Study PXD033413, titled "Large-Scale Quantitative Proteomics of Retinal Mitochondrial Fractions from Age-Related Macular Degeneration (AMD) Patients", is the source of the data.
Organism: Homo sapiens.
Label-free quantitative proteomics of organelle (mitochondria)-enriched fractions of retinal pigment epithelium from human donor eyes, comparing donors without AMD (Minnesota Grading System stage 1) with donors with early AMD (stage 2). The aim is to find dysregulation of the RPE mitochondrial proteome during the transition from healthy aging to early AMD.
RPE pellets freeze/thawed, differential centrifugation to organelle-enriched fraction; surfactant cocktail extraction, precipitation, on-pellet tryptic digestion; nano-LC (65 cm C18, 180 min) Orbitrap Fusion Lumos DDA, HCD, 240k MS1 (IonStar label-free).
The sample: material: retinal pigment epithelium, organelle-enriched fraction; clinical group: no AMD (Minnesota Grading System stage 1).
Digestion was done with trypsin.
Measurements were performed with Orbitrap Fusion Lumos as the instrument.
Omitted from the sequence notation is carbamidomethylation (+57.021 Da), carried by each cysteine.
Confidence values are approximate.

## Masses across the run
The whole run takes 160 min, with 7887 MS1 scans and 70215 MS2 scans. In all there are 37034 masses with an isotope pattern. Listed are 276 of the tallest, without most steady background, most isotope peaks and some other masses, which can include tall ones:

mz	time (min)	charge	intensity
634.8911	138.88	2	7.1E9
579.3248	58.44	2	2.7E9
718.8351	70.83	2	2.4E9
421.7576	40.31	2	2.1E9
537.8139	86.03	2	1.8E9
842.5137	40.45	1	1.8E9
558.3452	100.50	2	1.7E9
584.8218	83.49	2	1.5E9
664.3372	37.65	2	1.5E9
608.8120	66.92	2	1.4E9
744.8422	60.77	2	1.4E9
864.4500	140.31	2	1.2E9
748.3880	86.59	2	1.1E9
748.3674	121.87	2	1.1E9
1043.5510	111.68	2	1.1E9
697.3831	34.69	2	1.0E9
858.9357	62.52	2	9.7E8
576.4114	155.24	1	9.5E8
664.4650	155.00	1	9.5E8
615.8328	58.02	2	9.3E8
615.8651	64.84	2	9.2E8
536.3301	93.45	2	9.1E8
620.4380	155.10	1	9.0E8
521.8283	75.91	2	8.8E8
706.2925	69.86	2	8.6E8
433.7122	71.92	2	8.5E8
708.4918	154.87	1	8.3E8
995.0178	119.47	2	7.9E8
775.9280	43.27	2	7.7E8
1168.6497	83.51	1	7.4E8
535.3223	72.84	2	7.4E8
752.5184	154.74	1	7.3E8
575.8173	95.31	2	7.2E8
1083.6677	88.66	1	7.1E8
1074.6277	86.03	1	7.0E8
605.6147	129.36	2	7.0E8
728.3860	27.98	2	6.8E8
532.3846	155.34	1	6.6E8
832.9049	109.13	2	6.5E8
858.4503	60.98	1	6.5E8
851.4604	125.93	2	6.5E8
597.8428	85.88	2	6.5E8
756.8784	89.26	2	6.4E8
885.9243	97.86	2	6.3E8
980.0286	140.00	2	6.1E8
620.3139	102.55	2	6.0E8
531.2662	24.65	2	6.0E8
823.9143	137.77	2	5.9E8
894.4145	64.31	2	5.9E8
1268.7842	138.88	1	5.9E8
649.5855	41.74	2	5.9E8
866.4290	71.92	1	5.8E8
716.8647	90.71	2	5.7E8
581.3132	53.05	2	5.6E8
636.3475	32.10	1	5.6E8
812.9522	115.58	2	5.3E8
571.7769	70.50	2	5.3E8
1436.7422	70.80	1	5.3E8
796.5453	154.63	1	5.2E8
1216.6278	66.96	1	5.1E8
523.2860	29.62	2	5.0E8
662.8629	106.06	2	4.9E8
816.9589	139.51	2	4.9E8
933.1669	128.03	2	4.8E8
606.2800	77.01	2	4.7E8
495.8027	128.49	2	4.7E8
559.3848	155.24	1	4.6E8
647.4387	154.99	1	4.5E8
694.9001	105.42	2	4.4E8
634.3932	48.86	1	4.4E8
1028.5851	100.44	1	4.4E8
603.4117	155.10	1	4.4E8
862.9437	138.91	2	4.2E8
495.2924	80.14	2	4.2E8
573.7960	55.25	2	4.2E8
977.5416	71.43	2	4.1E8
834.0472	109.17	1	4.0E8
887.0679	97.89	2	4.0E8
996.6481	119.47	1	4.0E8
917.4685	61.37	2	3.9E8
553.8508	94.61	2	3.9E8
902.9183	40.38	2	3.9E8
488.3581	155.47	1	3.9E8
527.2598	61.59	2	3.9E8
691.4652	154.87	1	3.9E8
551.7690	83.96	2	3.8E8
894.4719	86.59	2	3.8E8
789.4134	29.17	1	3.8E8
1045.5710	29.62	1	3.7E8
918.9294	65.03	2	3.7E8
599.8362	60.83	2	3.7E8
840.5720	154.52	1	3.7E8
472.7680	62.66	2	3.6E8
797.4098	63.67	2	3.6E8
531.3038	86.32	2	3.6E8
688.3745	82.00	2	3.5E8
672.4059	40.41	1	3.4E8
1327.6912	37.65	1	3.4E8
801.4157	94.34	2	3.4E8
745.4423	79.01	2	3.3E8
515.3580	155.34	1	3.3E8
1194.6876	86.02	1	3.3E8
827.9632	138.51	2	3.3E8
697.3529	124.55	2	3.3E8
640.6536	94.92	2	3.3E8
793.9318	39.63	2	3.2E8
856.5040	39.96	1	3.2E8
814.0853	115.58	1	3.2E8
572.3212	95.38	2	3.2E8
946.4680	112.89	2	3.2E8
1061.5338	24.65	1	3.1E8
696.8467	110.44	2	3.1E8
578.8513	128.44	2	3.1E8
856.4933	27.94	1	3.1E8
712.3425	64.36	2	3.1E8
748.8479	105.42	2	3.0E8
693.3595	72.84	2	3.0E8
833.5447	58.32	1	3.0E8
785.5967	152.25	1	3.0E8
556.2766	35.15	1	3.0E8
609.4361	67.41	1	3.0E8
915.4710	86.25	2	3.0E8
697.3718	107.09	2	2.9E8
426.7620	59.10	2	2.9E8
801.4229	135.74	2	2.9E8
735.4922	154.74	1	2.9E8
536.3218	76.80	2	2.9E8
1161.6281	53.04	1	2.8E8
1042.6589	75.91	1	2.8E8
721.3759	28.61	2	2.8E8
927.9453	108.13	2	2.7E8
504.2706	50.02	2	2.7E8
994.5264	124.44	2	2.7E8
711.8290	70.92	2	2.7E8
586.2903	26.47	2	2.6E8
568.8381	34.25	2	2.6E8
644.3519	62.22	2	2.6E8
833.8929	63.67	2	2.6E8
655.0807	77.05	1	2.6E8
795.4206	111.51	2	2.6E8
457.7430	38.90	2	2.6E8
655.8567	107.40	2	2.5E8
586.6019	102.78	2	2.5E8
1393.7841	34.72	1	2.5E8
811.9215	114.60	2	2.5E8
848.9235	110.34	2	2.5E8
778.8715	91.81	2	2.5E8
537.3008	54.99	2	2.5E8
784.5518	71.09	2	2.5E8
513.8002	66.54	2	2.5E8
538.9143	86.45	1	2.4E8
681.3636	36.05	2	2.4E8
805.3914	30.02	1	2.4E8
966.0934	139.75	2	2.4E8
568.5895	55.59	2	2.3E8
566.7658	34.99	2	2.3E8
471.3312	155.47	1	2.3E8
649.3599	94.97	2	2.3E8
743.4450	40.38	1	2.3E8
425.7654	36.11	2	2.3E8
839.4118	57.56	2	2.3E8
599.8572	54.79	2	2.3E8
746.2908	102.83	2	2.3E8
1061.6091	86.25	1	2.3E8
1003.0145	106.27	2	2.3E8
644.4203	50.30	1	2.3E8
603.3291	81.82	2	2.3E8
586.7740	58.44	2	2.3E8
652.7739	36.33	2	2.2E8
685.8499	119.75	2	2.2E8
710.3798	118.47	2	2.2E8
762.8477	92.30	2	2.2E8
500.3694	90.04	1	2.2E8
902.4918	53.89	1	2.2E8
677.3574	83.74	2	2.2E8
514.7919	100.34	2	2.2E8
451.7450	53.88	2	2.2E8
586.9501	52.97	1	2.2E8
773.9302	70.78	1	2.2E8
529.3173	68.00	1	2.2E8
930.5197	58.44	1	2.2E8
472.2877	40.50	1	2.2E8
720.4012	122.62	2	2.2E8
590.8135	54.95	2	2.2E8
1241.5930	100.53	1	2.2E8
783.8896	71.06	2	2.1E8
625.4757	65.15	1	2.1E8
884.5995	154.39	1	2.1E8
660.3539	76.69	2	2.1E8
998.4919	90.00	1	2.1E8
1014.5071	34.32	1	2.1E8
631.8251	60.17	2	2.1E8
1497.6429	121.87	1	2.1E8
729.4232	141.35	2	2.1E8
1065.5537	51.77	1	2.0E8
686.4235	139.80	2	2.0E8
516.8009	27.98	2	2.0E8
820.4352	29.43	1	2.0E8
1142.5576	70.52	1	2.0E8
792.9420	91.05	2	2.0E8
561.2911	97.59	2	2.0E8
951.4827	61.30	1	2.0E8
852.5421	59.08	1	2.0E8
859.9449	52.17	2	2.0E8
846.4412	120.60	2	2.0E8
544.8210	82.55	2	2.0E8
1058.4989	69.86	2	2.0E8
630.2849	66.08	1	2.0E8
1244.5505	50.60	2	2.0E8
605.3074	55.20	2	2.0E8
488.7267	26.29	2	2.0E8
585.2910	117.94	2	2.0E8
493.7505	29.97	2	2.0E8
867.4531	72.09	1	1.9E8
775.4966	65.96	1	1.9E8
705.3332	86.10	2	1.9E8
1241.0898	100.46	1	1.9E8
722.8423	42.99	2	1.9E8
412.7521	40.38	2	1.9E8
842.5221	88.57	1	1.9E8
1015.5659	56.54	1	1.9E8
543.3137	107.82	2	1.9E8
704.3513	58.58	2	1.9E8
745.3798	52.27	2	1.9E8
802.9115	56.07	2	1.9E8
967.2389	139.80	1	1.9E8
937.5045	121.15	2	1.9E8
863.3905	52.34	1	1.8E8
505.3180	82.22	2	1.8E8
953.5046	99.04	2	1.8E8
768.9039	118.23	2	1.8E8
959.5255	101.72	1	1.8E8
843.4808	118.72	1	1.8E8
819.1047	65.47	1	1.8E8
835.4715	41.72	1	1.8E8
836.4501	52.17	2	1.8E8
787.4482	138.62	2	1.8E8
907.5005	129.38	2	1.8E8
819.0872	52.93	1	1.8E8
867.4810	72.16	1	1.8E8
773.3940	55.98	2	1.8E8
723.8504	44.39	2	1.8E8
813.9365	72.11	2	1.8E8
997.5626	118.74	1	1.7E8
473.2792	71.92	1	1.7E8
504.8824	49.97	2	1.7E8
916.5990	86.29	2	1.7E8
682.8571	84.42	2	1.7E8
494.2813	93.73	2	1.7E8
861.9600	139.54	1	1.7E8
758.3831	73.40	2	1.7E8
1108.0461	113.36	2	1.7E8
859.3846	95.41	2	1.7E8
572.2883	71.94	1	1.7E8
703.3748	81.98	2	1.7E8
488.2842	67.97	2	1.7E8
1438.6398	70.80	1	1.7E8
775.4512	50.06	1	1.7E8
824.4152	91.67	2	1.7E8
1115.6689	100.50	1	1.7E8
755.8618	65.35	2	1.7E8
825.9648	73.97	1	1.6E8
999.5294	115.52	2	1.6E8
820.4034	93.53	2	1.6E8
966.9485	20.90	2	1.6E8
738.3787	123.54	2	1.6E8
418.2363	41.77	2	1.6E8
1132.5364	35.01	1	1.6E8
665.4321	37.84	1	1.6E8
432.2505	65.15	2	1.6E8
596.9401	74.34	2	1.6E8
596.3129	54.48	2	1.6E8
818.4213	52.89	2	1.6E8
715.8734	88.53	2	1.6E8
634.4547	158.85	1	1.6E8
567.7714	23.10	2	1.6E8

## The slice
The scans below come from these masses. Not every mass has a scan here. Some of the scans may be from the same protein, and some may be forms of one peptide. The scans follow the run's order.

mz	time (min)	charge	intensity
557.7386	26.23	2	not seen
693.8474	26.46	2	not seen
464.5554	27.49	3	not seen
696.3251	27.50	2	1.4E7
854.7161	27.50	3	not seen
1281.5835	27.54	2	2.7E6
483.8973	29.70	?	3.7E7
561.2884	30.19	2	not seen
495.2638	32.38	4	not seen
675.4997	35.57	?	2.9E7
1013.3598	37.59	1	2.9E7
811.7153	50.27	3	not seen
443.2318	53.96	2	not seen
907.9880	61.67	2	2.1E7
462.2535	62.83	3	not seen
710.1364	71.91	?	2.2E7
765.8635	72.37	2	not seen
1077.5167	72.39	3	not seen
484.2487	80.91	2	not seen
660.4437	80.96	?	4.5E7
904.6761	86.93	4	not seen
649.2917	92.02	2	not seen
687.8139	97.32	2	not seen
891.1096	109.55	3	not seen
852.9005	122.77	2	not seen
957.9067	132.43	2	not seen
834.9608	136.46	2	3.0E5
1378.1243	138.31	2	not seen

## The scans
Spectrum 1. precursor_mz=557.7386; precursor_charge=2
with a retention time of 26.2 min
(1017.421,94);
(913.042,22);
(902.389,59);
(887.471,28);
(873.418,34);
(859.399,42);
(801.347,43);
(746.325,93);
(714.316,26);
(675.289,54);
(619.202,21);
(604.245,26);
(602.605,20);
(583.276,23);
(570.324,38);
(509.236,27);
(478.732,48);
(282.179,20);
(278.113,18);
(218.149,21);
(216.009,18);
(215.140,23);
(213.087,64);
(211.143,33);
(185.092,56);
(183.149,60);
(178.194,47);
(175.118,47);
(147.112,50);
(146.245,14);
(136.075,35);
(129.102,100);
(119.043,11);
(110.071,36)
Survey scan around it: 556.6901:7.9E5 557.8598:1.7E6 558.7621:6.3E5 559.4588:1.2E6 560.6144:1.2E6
Peptide call: PDTSMDSYAK
Estimated confidence: high, 99%
Protein: Carnitine O-palmitoyltransferase 1, liver isoform (CPT1A, P50416)
Explained peaks:
129.10 y(1)-H2O
136.08 imm(Y)
147.11 y(1)
185.09 a(2)
213.09 b(2)
218.15 y(2)
583.28 y(5)
714.32 y(6)
801.35 y(7)
902.39 y(8)
1017.42 y(9)

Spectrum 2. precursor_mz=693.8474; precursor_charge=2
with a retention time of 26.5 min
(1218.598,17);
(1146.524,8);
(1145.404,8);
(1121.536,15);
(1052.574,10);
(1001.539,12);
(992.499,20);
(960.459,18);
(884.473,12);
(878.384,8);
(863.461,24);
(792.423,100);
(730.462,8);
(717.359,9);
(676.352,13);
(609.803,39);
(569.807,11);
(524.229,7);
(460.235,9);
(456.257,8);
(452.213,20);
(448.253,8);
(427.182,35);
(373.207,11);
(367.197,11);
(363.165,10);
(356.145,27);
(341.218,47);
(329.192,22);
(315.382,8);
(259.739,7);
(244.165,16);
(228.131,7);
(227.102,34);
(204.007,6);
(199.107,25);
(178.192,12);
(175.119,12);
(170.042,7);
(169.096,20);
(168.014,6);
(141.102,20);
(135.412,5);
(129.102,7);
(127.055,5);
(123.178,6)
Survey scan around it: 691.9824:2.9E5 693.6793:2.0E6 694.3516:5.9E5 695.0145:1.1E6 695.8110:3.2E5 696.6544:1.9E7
Peptide call: PAPEEAPPGEAPPK
Estimated confidence: high, 99%
Protein: Rod outer segment membrane protein 1 (ROM1, Q03395)
Explained peaks:
129.10 y(1)-H2O
141.10 a(2)
169.10 b(2)
199.11 int. PE-CO
227.10 int. PE
244.17 y(2)
341.22 y(3)
356.15 int. PEE
427.18 int. APEE
452.21 int. PPGEA
524.23 b(5)
609.80 y(12)^2+
792.42 y(8)
863.46 y(9)
992.50 y(10)
1121.54 y(11)
1218.60 y(12)

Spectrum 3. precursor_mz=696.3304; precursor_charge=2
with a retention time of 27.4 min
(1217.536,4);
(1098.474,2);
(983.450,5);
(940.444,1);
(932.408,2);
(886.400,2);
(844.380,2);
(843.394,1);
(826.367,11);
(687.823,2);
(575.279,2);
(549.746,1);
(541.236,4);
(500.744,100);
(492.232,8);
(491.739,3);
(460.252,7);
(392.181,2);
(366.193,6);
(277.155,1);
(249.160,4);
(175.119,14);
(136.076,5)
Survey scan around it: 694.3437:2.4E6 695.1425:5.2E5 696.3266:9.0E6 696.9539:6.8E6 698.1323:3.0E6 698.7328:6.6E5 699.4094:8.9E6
Peptide call: YLDPGDRDVADR
Estimated confidence: high, 99%
Protein: Rod outer segment membrane protein 1 (ROM1, Q03395)
Explained peaks:
136.08 imm(Y)
175.12 y(1)
249.16 a(2)
277.16 b(2)
366.19 y(6)^2+
392.18 b(3)
460.25 y(4)
491.74 y(9)-H2O^2+
492.23 y(9)-NH3^2+
500.74 y(9)^2+
541.24 int. PGDRD
549.75 y(10)-NH3^2+
575.28 y(5)
687.82 prec-NH3^2+
886.40 y(8)-NH3
932.41 b(8)
983.45 y(9)-NH3
1098.47 y(10)-NH3
1217.54 b(11)

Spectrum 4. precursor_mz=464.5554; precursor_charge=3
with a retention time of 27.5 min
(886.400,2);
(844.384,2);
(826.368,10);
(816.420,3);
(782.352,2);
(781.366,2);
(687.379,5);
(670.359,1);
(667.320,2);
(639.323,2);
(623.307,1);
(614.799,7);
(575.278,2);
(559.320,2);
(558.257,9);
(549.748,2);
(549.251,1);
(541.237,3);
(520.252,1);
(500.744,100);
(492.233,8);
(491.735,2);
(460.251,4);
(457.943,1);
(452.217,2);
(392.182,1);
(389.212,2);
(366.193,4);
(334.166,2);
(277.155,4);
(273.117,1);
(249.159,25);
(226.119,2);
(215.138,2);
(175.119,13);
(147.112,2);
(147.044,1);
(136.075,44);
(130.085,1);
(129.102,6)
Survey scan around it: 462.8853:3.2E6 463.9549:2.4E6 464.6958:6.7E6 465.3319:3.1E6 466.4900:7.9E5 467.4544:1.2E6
Same neutral mass as scan 3, at another charge and at about the same time. Shared peaks include that scan's b(2), b(3), y(1), y(4), y(5), y(6)^2+ and y(9)^2+.
Peptide call: YLDPGDRDVADR
Estimated confidence: high, 99%
Protein: Rod outer segment membrane protein 1 (ROM1, Q03395)
Explained peaks:
136.08 imm(Y)
175.12 y(1)
249.16 a(2)
273.12 y(2)-NH3
277.16 b(2)
334.17 y(9)^3+
366.19 y(6)^2+
392.18 b(3)
452.22 y(8)^2+
460.25 y(4)
491.74 y(9)-H2O^2+
492.23 y(9)-NH3^2+
500.74 y(9)^2+
541.24 int. PGDRD
549.25 y(10)-H2O^2+
549.75 y(10)-NH3^2+
558.26 y(10)^2+
575.28 y(5)
614.80 y(11)^2+
886.40 y(8)-NH3

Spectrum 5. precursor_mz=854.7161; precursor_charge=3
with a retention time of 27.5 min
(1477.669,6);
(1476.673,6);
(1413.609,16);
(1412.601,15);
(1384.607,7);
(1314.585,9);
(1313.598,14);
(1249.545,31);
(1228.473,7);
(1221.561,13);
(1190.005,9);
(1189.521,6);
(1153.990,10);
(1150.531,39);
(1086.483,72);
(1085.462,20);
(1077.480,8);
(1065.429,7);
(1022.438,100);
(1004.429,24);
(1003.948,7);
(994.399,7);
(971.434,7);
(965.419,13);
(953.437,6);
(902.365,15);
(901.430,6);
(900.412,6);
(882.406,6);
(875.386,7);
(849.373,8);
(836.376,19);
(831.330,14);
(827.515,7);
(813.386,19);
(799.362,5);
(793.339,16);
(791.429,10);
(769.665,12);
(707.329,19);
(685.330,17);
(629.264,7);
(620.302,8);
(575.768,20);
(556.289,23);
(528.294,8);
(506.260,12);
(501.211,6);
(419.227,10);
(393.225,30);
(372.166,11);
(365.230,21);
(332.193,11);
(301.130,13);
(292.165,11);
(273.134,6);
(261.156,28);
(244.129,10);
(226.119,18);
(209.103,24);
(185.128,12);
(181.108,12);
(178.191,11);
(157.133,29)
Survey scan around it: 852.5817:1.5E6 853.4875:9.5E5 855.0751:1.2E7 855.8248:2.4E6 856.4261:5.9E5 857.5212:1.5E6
Peptide call: AIAHYEQSADYYKGEESNSSANK
Estimated confidence: high, 99%
Protein: Alpha-soluble NSF attachment protein (NAPA, P54920) (or a close relative)
Explained peaks:
157.13 a(2)
181.11 int. AH-CO
185.13 b(2)
209.10 int. AH
244.13 y(2)-NH3
261.16 y(2)
273.13 int. HY-CO
292.17 int. YK
301.13 int. HY
332.19 y(3)
365.23 a(4)
372.17 int. AHY
393.23 b(4)
419.23 y(4)
501.21 int. AHYE
506.26 y(5)
528.29 a(5)
556.29 b(5)
575.77 y(11)^2+
620.30 y(6)
685.33 b(6)
707.33 y(7)
769.67 y(20)^3+
793.34 y(21)^3+
799.36 b(14)^2+
813.39 b(7)
836.38 y(8)
875.39 y(16)^2+
882.41 b(8)-H2O
900.41 b(8)
953.44 b(9)-H2O
965.42 y(9)
1003.95 y(18)^2+
1004.43 y(10)-H2O
1022.44 y(10)
1085.46 y(19)^2+
1086.48 b(10)
1150.53 y(11)
1153.99 y(20)^2+
1189.52 y(21)^2+
1221.56 a(11)
1249.55 b(11)
1313.60 y(12)
1412.60 b(12)
1413.61 b(12) 13C
1476.67 y(13)
1477.67 y(13) 13C

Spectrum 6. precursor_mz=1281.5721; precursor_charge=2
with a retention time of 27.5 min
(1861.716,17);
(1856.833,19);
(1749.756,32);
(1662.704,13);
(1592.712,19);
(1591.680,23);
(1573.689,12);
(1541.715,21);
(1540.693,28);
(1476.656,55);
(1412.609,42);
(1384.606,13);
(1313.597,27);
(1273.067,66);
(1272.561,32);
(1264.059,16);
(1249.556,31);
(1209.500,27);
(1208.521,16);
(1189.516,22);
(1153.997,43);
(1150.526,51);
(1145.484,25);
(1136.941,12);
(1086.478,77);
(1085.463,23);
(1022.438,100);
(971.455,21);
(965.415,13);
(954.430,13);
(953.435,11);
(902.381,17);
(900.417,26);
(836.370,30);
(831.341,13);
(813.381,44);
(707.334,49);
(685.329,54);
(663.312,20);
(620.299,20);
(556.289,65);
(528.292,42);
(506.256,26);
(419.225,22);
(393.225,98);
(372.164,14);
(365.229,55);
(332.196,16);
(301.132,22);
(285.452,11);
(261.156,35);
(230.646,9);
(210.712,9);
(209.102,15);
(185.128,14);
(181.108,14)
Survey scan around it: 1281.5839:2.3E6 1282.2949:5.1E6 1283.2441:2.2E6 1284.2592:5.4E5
Same neutral mass as scan 5, at another charge and at about the same time. Shared peaks include that scan's y(9), y(10), y(11), y(12), y(13), y(19)^2+, y(20)^2+ and y(21)^2+.
Peptide call: AIAHYEQSADYYKGEESNSSANK
Estimated confidence: high, 99%
Protein: Alpha-soluble NSF attachment protein (NAPA, P54920) (or a close relative)
Explained peaks:
181.11 int. AH-CO
185.13 b(2)
209.10 int. AH
261.16 y(2)
301.13 int. HY
332.20 y(3)
365.23 a(4)
372.16 int. AHY
393.23 b(4)
419.23 y(4)
506.26 y(5)
528.29 a(5)
556.29 b(5)
620.30 y(6)
685.33 b(6)
707.33 y(7)
813.38 b(7)
836.37 y(8)
900.42 b(8)
953.44 b(9)-H2O
954.43 b(9)-NH3
965.42 y(9)
971.46 b(9)
1022.44 y(10)
1085.46 y(19)^2+
1086.48 b(10)
1145.48 y(20)-NH3^2+
1150.53 y(11)
1154.00 y(20)^2+
1189.52 y(21)^2+
1208.52 b(22)^2+
1249.56 b(11)
1272.56 prec-H2O^2+
1273.07 prec-NH3^2+
1313.60 y(12)
1384.61 a(12)
1412.61 b(12)
1476.66 y(13)
1540.69 b(13)
1573.69 y(14)-H2O
1591.68 y(14)
1662.70 y(15)
1749.76 y(16)

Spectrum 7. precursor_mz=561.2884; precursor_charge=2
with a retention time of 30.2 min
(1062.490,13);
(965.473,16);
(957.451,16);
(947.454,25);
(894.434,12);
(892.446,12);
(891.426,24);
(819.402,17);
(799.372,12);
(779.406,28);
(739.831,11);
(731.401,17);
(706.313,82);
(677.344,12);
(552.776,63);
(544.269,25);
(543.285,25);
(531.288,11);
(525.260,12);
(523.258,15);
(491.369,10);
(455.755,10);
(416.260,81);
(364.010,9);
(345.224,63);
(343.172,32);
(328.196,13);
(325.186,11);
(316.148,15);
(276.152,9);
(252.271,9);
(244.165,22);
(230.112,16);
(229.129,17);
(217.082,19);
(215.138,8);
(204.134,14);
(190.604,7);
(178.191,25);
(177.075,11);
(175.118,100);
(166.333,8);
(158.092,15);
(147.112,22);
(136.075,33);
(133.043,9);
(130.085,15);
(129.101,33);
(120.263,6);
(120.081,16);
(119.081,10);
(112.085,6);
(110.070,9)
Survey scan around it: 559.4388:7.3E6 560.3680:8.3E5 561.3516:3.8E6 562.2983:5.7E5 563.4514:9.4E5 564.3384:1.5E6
Peptide call: RADTFDLQR
Estimated confidence: high, 99%
Protein: Dolichyl-diphosphooligosaccharide--protein glycosyltransferase subunit TUSC3 (TUSC3, Q13454)
Explained peaks:
112.09 imm(R-NH3)
120.08 imm(F)
158.09 y(1)-NH3
175.12 y(1)
217.08 int. DT
343.17 b(3)
416.26 y(3)
531.29 y(4)
552.78 prec-NH3^2+
706.31 b(6)
779.41 y(6)
819.40 b(7)
894.43 y(7)
947.45 b(8)
965.47 y(8)

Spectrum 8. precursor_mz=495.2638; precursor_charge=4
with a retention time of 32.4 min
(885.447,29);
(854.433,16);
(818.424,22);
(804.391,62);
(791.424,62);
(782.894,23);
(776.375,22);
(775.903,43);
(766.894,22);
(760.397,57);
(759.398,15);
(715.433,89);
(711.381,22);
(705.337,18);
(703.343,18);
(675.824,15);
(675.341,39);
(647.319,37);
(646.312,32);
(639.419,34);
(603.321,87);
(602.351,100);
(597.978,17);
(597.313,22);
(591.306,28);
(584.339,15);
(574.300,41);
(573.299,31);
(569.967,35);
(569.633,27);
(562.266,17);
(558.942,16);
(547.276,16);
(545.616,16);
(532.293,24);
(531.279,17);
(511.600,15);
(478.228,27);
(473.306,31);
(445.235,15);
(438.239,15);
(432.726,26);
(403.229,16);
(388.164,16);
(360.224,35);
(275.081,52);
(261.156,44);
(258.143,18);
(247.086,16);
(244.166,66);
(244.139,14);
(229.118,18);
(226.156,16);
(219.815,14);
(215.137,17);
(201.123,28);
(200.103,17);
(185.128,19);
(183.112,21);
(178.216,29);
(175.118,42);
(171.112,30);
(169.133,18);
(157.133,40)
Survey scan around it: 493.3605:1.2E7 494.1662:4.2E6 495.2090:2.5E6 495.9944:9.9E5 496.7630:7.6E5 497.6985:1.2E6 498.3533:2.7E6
Peptide call: unassigned

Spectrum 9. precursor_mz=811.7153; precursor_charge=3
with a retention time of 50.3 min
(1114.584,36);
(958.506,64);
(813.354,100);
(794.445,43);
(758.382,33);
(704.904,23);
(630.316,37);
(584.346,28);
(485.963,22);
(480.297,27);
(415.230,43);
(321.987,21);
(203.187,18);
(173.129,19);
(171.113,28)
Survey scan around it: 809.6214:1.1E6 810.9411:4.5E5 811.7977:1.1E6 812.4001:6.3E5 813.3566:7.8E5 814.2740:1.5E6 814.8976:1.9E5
Peptide call: PTSESKEDQWMGVTVQSQGPGGK
Estimated confidence: low, 60%
Protein: Integrin alpha-6 (ITGA6, P23229), if the peptide is right
Explained peaks:
171.11 a(2)
415.23 y(5)
630.32 b(6)
758.38 y(8)
958.51 y(10)
1114.58 y(12)

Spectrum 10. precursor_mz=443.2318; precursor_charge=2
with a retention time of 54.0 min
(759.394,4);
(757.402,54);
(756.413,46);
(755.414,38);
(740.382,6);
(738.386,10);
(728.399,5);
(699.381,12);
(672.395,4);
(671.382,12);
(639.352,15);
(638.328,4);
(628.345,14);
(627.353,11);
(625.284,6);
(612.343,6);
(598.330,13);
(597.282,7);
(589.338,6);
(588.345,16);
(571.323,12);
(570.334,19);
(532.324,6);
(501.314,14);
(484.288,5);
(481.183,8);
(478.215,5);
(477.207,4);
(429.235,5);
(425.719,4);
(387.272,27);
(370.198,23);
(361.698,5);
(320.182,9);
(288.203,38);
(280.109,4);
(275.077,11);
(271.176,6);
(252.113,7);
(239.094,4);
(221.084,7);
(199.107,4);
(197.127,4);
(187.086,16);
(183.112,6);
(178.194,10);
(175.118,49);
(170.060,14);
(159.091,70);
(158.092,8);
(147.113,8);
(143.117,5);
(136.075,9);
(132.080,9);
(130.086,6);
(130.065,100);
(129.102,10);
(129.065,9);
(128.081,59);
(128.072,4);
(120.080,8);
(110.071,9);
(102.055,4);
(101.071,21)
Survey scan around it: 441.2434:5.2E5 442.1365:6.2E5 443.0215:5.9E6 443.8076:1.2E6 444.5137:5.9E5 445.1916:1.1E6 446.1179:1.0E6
Peptide call: WAPLENR
Estimated confidence: low, 50%
Protein: Integrator complex assembly factor WDR73 (WDR73, Q6P4I2), if the peptide is right
Explained peaks:
102.06 imm(E)
158.09 y(1)-NH3
159.09 imm(W)
175.12 y(1)
628.35 y(5)
699.38 y(6)

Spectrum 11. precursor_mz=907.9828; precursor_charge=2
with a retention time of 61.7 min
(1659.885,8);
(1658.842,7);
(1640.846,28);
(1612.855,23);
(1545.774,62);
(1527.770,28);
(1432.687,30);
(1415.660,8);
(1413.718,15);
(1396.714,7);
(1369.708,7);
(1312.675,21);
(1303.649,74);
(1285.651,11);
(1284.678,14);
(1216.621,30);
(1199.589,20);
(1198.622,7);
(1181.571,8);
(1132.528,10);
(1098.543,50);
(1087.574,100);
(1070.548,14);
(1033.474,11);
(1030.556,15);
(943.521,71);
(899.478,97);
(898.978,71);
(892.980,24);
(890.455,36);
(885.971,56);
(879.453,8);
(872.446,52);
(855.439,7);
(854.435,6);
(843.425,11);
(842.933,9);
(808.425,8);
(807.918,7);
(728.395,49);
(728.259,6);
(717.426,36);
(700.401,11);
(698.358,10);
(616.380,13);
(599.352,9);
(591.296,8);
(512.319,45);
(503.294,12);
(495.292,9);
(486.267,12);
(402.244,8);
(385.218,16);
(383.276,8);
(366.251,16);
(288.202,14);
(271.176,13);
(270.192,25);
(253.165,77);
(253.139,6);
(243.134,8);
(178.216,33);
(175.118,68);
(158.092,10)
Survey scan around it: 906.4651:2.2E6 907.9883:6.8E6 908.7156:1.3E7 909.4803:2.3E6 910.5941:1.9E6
Peptide call: LRLESEGSPETLTNLR
Estimated confidence: high, 99%
Protein: Very-long-chain (3R)-3-hydroxyacyl-CoA dehydratase 3 (HACD3, Q9P035)
Explained peaks:
158.09 y(1)-NH3
175.12 y(1)
243.13 int. LE
253.17 b(2)-NH3
270.19 b(2)
271.18 y(2)-NH3
288.20 y(2)
366.25 b(3)-NH3
383.28 b(3)
385.22 y(3)-NH3
402.24 y(3)
486.27 y(4)-NH3
495.29 b(4)-NH3
503.29 y(4)
512.32 b(4)
591.30 b(11)-H2O^2+
599.35 b(5)
616.38 y(5)
698.36 b(13)-H2O^2+
700.40 y(6)-NH3
717.43 y(6)
728.40 b(6)
842.93 y(15)-NH3^2+
854.44 b(8)-H2O
872.45 b(8)
898.98 prec-H2O^2+
899.48 prec-NH3^2+
943.52 y(8)
1030.56 y(9)
1070.55 y(10)-NH3
1087.57 y(10)
1098.54 b(10)
1181.57 b(11)-H2O
1198.62 y(11)-H2O
1199.59 b(11)
1216.62 y(11)
1284.68 a(12)
1285.65 y(12)-H2O
1303.65 y(12)
1312.68 b(12)
1396.71 b(13)-NH3
1413.72 b(13)
1415.66 y(13)-NH3
1432.69 y(13)
1527.77 b(14)
1545.77 y(14)
1612.86 a(15)
1640.85 b(15)

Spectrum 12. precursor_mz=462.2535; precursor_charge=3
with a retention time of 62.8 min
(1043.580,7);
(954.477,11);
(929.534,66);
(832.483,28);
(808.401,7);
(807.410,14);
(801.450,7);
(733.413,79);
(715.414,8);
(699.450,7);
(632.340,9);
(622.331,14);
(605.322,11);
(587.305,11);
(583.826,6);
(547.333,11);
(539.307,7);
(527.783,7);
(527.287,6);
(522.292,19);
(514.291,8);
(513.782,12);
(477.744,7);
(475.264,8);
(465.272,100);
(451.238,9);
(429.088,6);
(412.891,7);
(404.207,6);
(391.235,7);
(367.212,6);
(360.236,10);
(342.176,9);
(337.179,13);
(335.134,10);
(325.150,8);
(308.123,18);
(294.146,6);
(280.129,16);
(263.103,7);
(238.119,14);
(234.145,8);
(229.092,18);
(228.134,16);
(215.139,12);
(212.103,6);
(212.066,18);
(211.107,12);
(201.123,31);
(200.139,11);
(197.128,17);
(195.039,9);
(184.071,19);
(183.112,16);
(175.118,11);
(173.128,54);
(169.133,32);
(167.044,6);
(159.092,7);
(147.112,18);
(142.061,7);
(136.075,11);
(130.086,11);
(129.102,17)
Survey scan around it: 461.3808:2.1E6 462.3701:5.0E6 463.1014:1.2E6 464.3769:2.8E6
Peptide call: NNLNPVWRPFK
Estimated confidence: high, 99%
Protein: Copine-3 (CPNE3, O75131)
Explained peaks:
129.10 y(1)-H2O
130.09 y(1)-NH3
147.11 y(1)
159.09 imm(W)
169.13 int. PV-CO
197.13 int. PV
200.14 int. NL-CO
212.07 b(2)-NH3
212.10 int. NP
228.13 int. NL
229.09 b(2)
325.15 b(3)-NH3
342.18 b(3)
367.21 y(5)^2+
391.24 y(3)
465.27 y(7)^2+
513.78 y(8)-NH3^2+
522.29 y(8)^2+
539.31 int. PVWR
547.33 y(4)
587.31 int. WRPF
733.41 y(5)
832.48 y(6)
929.53 y(7)
1043.58 y(8)

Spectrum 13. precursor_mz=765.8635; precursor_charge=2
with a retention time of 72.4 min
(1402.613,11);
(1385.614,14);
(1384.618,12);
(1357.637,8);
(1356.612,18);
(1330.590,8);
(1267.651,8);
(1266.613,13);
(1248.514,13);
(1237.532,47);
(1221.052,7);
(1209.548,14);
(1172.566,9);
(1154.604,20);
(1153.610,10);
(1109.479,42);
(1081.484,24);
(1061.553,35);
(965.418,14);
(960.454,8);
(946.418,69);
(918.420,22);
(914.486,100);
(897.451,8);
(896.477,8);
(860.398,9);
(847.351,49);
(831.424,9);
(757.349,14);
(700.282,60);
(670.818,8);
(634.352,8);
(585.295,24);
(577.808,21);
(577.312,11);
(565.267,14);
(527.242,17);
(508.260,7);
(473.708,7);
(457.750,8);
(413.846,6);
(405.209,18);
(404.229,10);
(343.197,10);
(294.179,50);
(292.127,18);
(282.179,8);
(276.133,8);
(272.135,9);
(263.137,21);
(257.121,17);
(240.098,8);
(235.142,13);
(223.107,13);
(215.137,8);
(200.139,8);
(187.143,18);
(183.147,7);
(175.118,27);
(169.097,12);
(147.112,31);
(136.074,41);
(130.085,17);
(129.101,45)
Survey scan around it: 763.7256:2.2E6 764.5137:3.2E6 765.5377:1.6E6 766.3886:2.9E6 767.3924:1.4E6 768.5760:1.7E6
Peptide call: RDSPEDFVYQFK
Estimated confidence: high, 99%
Protein: HLA class II histocompatibility antigen, DQ beta 1 chain (HLA-DQB1, P01920)
Explained peaks:
129.10 y(1)-H2O
130.09 y(1)-NH3
136.07 imm(Y)
147.11 y(1)
235.14 int. VY-CO
263.14 int. VY
272.14 b(2)
276.13 int. QF
292.13 int. YQ
294.18 y(2)
405.21 y(3)-NH3
473.71 b(8)^2+
585.30 y(4)
700.28 b(6)
757.35 prec-NH3^2+
831.42 y(6)
847.35 b(7)
918.42 a(8)
946.42 b(8)
1081.48 a(9)
1109.48 b(9)
1172.57 y(9)
1209.55 a(10)
1237.53 b(10)
1356.61 y(11)-H2O
1384.62 b(11)
1385.61 b(11) 13C

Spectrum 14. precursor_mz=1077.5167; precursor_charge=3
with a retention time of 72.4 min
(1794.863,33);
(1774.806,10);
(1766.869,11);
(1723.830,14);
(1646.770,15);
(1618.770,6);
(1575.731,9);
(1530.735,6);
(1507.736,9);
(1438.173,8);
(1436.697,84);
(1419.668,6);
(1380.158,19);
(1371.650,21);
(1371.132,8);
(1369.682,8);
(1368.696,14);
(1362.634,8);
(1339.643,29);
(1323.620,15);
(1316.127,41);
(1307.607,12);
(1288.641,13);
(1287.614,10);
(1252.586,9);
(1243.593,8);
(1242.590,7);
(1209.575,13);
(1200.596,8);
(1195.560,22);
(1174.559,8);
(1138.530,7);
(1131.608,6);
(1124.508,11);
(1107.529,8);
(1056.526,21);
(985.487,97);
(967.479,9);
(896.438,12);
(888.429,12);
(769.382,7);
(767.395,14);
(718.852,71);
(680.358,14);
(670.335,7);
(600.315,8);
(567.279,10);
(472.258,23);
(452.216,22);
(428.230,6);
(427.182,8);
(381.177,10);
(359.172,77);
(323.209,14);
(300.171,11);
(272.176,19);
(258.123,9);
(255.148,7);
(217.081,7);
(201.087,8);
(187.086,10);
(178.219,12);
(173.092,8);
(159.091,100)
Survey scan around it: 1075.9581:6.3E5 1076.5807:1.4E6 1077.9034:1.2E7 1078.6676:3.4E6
Peptide call: TAWLQGGVACRPAPEEAPPGEAPPKEDLSEA
Estimated confidence: high, 99%
Protein: Rod outer segment membrane protein 1 (ROM1, Q03395)
Explained peaks:
159.09 imm(W)
173.09 b(2)
201.09 y(2)-H2O
217.08 int. SE
258.12 int. AW
272.18 int. WL-CO
300.17 int. WL
323.21 int. PPK
359.17 b(3)
381.18 int. PPGE
427.18 int. APEE
428.23 int. WLQ
452.22 int. PPGEA
472.26 b(4)
567.28 int. PPKED
600.32 b(5)
718.85 y(14)^2+
888.43 y(8)
967.48 y(9)-H2O
985.49 y(9)
1056.53 y(10)
1200.60 b(11)
1209.58 y(23)^2+
1242.59 y(12)
1243.59 y(12) 13C
1287.61 y(25)^2+
1307.61 y(26)-NH3^2+
1316.13 y(26)^2+
1339.64 y(13)
1368.70 b(13)
1371.65 y(27)-NH3^2+
1380.16 y(27)^2+
1419.67 y(14)-NH3
1436.70 y(14)
1507.74 y(15)
1618.77 y(16)-H2O
1723.83 b(16)
1766.87 a(17)
1794.86 b(17)

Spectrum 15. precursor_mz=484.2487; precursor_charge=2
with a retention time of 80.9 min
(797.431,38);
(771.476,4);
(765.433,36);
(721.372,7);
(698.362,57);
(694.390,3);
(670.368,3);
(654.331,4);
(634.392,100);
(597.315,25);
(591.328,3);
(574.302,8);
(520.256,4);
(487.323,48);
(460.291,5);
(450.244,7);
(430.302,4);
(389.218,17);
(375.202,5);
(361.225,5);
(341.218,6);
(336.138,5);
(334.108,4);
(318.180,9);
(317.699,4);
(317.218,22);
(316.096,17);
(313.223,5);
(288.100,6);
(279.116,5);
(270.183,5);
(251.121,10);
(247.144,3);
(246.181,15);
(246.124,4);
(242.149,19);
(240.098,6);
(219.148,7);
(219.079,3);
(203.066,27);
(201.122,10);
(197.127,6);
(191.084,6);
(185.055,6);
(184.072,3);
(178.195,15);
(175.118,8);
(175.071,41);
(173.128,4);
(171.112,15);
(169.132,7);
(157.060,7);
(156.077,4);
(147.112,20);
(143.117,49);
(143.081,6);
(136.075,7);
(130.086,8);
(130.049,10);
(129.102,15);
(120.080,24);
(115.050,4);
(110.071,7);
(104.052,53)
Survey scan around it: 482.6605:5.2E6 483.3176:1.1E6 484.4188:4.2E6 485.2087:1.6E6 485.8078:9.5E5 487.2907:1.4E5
Peptide call: DSMFGIAVK
Estimated confidence: high, 99%
Protein: Integrin alpha-6 (ITGA6, P23229)
Explained peaks:
104.05 imm(M)
120.08 imm(F)
129.10 y(1)-H2O
130.09 y(1)-NH3
147.11 y(1)
175.07 a(2)
185.06 b(2)-H2O
191.08 int. SM-CO
203.07 b(2)
219.08 int. SM
242.15 int. GIA
246.18 y(2)
251.12 int. MF-CO
279.12 int. MF
316.10 b(3)-H2O
317.22 y(3)
317.70 y(6)^2+
318.18 int. FGI
334.11 b(3)
336.14 int. MFG
341.22 int. GIAV
389.22 int. FGIA
430.30 y(4)
487.32 y(5)
634.39 y(6)
765.43 y(7)
Another precursor seems to contribute: GIVTFQFR, charge 2, m/z 484.27; its peaks: b(2) 171.11, y(1) 175.12, b(3) 270.18, y(3) 450.24, y(4) 597.32, y(5) 698.36, y(6) 797.43

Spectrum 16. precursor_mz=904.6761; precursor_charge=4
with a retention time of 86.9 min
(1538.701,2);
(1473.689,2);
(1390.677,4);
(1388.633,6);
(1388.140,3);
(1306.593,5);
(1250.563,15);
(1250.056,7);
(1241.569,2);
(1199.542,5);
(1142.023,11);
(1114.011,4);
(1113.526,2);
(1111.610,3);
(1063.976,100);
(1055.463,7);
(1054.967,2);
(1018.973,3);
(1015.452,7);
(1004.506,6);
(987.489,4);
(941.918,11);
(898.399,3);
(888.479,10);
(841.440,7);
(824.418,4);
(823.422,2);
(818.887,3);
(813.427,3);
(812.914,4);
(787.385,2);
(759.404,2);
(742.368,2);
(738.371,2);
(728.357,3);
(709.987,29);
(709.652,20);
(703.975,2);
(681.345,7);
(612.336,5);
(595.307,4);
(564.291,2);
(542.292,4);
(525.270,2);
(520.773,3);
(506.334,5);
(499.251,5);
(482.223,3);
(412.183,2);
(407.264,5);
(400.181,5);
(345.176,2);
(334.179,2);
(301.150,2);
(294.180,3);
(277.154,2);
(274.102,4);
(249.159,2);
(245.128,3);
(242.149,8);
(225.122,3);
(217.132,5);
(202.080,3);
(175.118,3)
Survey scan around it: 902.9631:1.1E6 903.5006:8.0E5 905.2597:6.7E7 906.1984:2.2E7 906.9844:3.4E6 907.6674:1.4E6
Peptide call: IQSNVEGLYLTDGVPFSCCNPHSPRPCLQNR
Estimated confidence: high, 99%
Protein: Rod outer segment membrane protein 1 (ROM1, Q03395)
Explained peaks:
175.12 y(1)
202.08 int. SN
217.13 int. PF-CO
225.12 b(2)-NH3
242.15 b(2)
245.13 int. PF
249.16 int. LY-CO
274.10 int. TDG
277.15 int. LY
301.15 int. SNV
334.18 int. GLY
400.18 int. NVEG
520.77 y(8)^2+
525.27 b(5)-NH3
542.29 b(5)
564.29 y(9)^2+
681.35 y(11)^2+
709.65 y(17)^3+
709.99 y(17)^3+ 13C
728.36 b(7)
738.37 y(12)^2+
787.39 y(6)
823.42 b(8)-H2O
824.42 b(8)-NH3
841.44 b(8)
898.40 y(14)^2+
941.92 y(15)^2+
987.49 b(9)-NH3
1004.51 b(9)
1015.45 y(16)^2+
1054.97 y(17)-H2O^2+
1055.46 y(17)-NH3^2+
1063.98 y(17)^2+
1113.53 y(18)^2+
1142.02 y(19)^2+
1199.54 y(20)^2+
1250.06 y(21)^2+
1250.56 y(21)^2+ 13C
1306.59 y(22)^2+
1388.14 y(23)^2+
1388.63 y(23)^2+ 13C
1390.68 b(13)

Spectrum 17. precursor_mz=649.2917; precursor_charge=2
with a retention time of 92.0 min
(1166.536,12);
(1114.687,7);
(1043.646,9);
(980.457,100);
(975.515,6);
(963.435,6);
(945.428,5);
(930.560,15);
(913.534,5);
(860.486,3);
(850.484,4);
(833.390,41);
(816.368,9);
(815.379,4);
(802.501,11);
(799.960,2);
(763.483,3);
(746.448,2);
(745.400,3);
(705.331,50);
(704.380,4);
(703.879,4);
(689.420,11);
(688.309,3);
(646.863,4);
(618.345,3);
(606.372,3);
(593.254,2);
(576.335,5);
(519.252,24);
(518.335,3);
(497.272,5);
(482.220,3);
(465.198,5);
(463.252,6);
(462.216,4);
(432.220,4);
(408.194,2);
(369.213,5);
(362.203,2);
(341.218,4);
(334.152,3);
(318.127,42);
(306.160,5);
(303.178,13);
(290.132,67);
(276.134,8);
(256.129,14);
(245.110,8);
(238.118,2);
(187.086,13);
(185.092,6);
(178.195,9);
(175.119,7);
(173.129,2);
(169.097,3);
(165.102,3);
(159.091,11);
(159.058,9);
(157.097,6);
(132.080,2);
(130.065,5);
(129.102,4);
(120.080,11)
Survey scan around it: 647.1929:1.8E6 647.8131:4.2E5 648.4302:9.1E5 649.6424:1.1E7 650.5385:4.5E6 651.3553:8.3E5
Peptide call: MWFQWSEQR
Estimated confidence: high, 99%
Protein: Surfeit locus protein 4 (SURF4, O15260)
Explained peaks:
120.08 imm(F)
159.09 imm(W)
175.12 y(1)
276.13 int. FQ
290.13 a(2)
303.18 y(2)
306.16 int. WF-CO
318.13 b(2)
334.15 int. WF
408.19 y(6)-H2O^2+
432.22 y(3)
462.22 int. WFQ
465.20 b(3)
482.22 y(7)-NH3^2+
519.25 y(4)
593.25 b(4)
688.31 y(5)-NH3
705.33 y(5)
815.38 y(6)-H2O
816.37 y(6)-NH3
833.39 y(6)
963.44 y(7)-NH3
980.46 y(7)
1166.54 y(8)
Another precursor seems to contribute: SPALQILLTNTK, charge 2, m/z 649.89; its peaks: b(2) 185.09, b(3) 256.13, y(3) 362.20, b(4) 369.21, y(4) 463.25, b(5) 497.27, y(5) 576.34, y(6) 689.42, y(7) 802.50, y(8) 930.56, y(9) 1043.65, y(10) 1114.69

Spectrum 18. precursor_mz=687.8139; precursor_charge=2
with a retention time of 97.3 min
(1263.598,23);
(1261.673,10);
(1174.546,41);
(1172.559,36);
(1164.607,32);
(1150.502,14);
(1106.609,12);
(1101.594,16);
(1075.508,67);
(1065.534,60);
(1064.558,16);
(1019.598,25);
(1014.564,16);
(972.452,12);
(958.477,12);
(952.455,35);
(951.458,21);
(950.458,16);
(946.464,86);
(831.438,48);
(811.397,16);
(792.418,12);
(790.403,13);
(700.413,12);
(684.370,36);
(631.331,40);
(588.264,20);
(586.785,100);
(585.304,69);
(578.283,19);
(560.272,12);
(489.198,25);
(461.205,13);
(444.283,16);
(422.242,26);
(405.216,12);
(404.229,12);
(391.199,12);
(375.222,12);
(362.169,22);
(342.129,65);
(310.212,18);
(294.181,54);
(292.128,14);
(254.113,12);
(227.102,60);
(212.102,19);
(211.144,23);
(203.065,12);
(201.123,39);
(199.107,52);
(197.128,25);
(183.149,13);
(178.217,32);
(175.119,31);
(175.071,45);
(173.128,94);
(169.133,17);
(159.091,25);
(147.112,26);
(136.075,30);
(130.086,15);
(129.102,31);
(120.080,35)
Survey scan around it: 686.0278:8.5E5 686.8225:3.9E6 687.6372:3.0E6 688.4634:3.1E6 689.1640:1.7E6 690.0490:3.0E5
Against scan 13, the neutral mass is about 156.10 Da lighter. Shared peaks include scan 13's y(1), y(2), y(4), y(6) and y(9).
Peptide call: DSPEDFVYQFK
Estimated confidence: high, 99%
Protein: HLA class II histocompatibility antigen, DQ beta 1 chain (HLA-DQB1, P01920)
Explained peaks:
120.08 imm(F)
129.10 y(1)-H2O
130.09 y(1)-NH3
136.08 imm(Y)
147.11 y(1)
175.07 a(2)
203.07 b(2)
294.18 y(2)
342.13 int. PED
362.17 int. DFV
391.20 int. VYQ
404.23 y(3)-H2O
405.22 y(3)-NH3
422.24 y(3)
489.20 int. PEDF
585.30 y(4)
586.79 y(9)^2+
588.26 int. PEDFV
684.37 y(5)
831.44 y(6)
946.46 y(7)
1075.51 y(8)
1172.56 y(9)

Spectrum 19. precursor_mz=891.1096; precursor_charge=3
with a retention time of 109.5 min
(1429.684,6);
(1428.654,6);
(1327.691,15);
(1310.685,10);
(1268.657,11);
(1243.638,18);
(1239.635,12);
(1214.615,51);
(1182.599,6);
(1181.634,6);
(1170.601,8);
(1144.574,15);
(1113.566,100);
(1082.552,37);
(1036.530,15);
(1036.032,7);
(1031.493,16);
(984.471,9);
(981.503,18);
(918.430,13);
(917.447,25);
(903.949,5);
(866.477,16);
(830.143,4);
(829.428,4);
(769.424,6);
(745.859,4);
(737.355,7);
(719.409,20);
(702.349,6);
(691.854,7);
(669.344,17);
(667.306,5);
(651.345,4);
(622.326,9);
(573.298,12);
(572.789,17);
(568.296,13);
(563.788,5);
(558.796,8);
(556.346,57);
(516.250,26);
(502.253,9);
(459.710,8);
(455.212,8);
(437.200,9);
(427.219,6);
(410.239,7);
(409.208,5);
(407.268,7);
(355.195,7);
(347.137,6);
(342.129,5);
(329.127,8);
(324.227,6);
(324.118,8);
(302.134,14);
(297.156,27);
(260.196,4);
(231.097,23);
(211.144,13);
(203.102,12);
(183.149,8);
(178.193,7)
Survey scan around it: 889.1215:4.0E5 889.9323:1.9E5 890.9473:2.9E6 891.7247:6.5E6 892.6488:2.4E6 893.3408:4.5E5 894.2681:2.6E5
Peptide call: TEALN(deam)HHNLLVCSVTDFYPAQIK
Estimated confidence: fairly high, 90%
Close rivals: TEALNHHN(deam)LLVCSVTDFYPAQIK (very low, 5%)
Protein: HLA class II histocompatibility antigen, DQ beta 1 chain (HLA-DQB1, P01920) (or a close relative)
Explained peaks (first sequence):
203.10 a(2)
231.10 b(2)
260.20 y(2)
297.16 int. PAQ
302.13 b(3)
329.13 int. VCS-H2O
347.14 int. VCS
410.24 int. PAQI
459.71 b(8)^2+
502.25 int. HHNL
516.25 b(9)^2+
556.35 y(5)
563.79 b(10)-H2O^2+
572.79 b(10)^2+
622.33 b(11)^2+
667.31 b(6)
702.35 b(12)^2+
719.41 y(6)
745.86 b(13)^2+
866.48 y(7)
981.50 y(8)
1031.49 b(9)
1082.55 y(9)
1144.57 b(10)
1181.63 y(10)
1243.64 b(11)
1268.66 y(11)

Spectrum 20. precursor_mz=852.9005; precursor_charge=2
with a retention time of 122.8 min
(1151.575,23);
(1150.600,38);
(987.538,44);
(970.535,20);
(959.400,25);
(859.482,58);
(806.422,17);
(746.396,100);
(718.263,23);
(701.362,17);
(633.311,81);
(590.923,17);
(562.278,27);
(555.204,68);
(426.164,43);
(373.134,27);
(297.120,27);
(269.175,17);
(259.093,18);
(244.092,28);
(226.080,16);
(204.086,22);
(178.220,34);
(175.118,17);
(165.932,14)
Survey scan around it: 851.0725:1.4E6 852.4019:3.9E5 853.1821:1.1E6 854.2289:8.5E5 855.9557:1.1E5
Peptide call: (pyro)-QANEEYQILANSWR
Estimated confidence: high, 99%
Protein: Dolichyl-diphosphooligosaccharide--protein glycosyltransferase subunit TUSC3 (TUSC3, Q13454)
Explained peaks:
175.12 y(1)
226.08 int. NE-H2O
244.09 int. NE
259.09 int. EE
297.12 b(3)
373.13 int. NEE
426.16 b(4)
555.20 b(5)
562.28 y(4)
633.31 y(5)
718.26 b(6)
746.40 y(6)
859.48 y(7)
959.40 b(8)
987.54 y(8)
1150.60 y(9)

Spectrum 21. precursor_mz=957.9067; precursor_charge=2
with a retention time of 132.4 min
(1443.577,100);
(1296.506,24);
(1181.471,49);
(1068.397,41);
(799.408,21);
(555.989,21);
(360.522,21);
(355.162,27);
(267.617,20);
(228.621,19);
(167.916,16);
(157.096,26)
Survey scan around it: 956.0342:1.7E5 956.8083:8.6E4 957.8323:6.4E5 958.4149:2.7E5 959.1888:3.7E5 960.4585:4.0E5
Peptide call: GVESVFDIMEMEDEER
Estimated confidence: fairly high, 90%
Protein: U5 small nuclear ribonucleoprotein 200 kDa helicase (SNRNP200, O75643)
Explained peaks:
157.10 b(2)
355.16 b(4)-H2O
1068.40 y(8)
1181.47 y(9)
1296.51 y(10)
1443.58 y(11)

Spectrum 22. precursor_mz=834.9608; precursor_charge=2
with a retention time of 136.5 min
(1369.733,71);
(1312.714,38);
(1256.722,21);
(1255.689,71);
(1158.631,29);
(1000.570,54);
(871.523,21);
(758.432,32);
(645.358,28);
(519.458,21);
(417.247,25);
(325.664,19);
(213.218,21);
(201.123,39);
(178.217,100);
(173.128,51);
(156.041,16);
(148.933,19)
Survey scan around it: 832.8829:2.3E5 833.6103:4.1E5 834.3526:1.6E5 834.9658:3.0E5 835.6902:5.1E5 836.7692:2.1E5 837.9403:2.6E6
Peptide call: SLVGGPSAELLLDLER
Estimated confidence: high, 99%
Protein: Cullin-9 (CUL9, Q8IWT3)
Explained peaks:
173.13 a(2)
201.12 b(2)
417.25 y(3)
645.36 y(5)
758.43 y(6)
871.52 y(7)
1000.57 y(8)
1158.63 y(10)
1255.69 y(11)
1312.71 y(12)
1369.73 y(13)

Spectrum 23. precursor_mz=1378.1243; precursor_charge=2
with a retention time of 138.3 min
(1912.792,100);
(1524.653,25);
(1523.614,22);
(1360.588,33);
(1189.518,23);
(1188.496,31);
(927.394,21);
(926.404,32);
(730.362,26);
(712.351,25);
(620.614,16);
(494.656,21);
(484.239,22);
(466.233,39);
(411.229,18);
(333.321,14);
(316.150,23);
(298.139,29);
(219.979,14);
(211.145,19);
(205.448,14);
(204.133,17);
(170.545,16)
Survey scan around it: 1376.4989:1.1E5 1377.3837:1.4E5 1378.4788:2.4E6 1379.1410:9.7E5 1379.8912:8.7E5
Peptide call: LDSVESVLPYEYTAFDFCQASEGK
Estimated confidence: fairly high, 90%
Protein: Transmembrane 9 superfamily member 2 (TM9SF2, Q99805)
Explained peaks:
204.13 y(2)
211.15 int. LP
298.14 b(3)-H2O
316.15 b(3)
712.35 b(7)-H2O
730.36 b(7)
926.40 y(8)
1188.50 y(10)
1360.59 y(12)
1912.79 y(16)

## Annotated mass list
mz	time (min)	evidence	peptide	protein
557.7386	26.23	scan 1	PDTSMDSYAK	CPT1A
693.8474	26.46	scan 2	PAPEEAPPGEAPPK	ROM1
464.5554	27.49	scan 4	YLDPGDRDVADR	ROM1
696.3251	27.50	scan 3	YLDPGDRDVADR	ROM1
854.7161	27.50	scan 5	AIAHYEQSADYYKGEESNSSANK	NAPA (or a close relative)
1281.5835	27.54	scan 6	AIAHYEQSADYYKGEESNSSANK	NAPA (or a close relative)
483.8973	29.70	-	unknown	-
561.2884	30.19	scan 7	RADTFDLQR	TUSC3
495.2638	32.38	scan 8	unknown	-
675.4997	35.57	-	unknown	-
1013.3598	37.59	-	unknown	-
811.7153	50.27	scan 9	PTSESKEDQWMGVTVQSQGPGGK (uncertain)	ITGA6, if the peptide is right
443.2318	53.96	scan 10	WAPLENR (only a guess)	WDR73, if the peptide is right
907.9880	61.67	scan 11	LRLESEGSPETLTNLR	HACD3
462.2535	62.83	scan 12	NNLNPVWRPFK	CPNE3
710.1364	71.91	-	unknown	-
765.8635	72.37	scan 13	RDSPEDFVYQFK	HLA-DQB1
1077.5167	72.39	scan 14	TAWLQGGVACRPAPEEAPPGEAPPKEDLSEA	ROM1
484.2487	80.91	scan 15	DSMFGIAVK	ITGA6
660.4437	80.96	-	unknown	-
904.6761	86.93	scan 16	IQSNVEGLYLTDGVPFSCCNPHSPRPCLQNR	ROM1
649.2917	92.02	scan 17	MWFQWSEQR	SURF4
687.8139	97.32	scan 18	DSPEDFVYQFK	HLA-DQB1
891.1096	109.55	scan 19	TEALN(deam)HHNLLVCSVTDFYPAQIK (site uncertain)	HLA-DQB1 (or a close relative)
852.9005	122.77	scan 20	(pyro)-QANEEYQILANSWR	TUSC3
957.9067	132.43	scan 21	GVESVFDIMEMEDEER	SNRNP200
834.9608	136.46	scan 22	SLVGGPSAELLLDLER	CUL9
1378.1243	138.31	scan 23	LDSVESVLPYEYTAFDFCQASEGK	TM9SF2

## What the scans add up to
- Scans 2, 3, 4, 14 and 16: 4 peptides of Rod outer segment membrane protein 1 (ROM1, Q03395). These scans cover residues 187-229 and 321-351 of its 351 residues.
- Scans 7 and 20: 2 peptides of Dolichyl-diphosphooligosaccharide--protein glycosyltransferase subunit TUSC3 (TUSC3, Q13454). These scans cover residues 104-117 and 162-170 of its 348 residues.
- Scans 13, 18 and 19: 3 peptides of HLA class II histocompatibility antigen, DQ beta 1 chain (HLA-DQB1, P01920). These scans cover residues 33-44 and 138-160 of its 261 residues. 1 of the peptides could also come from a close relative.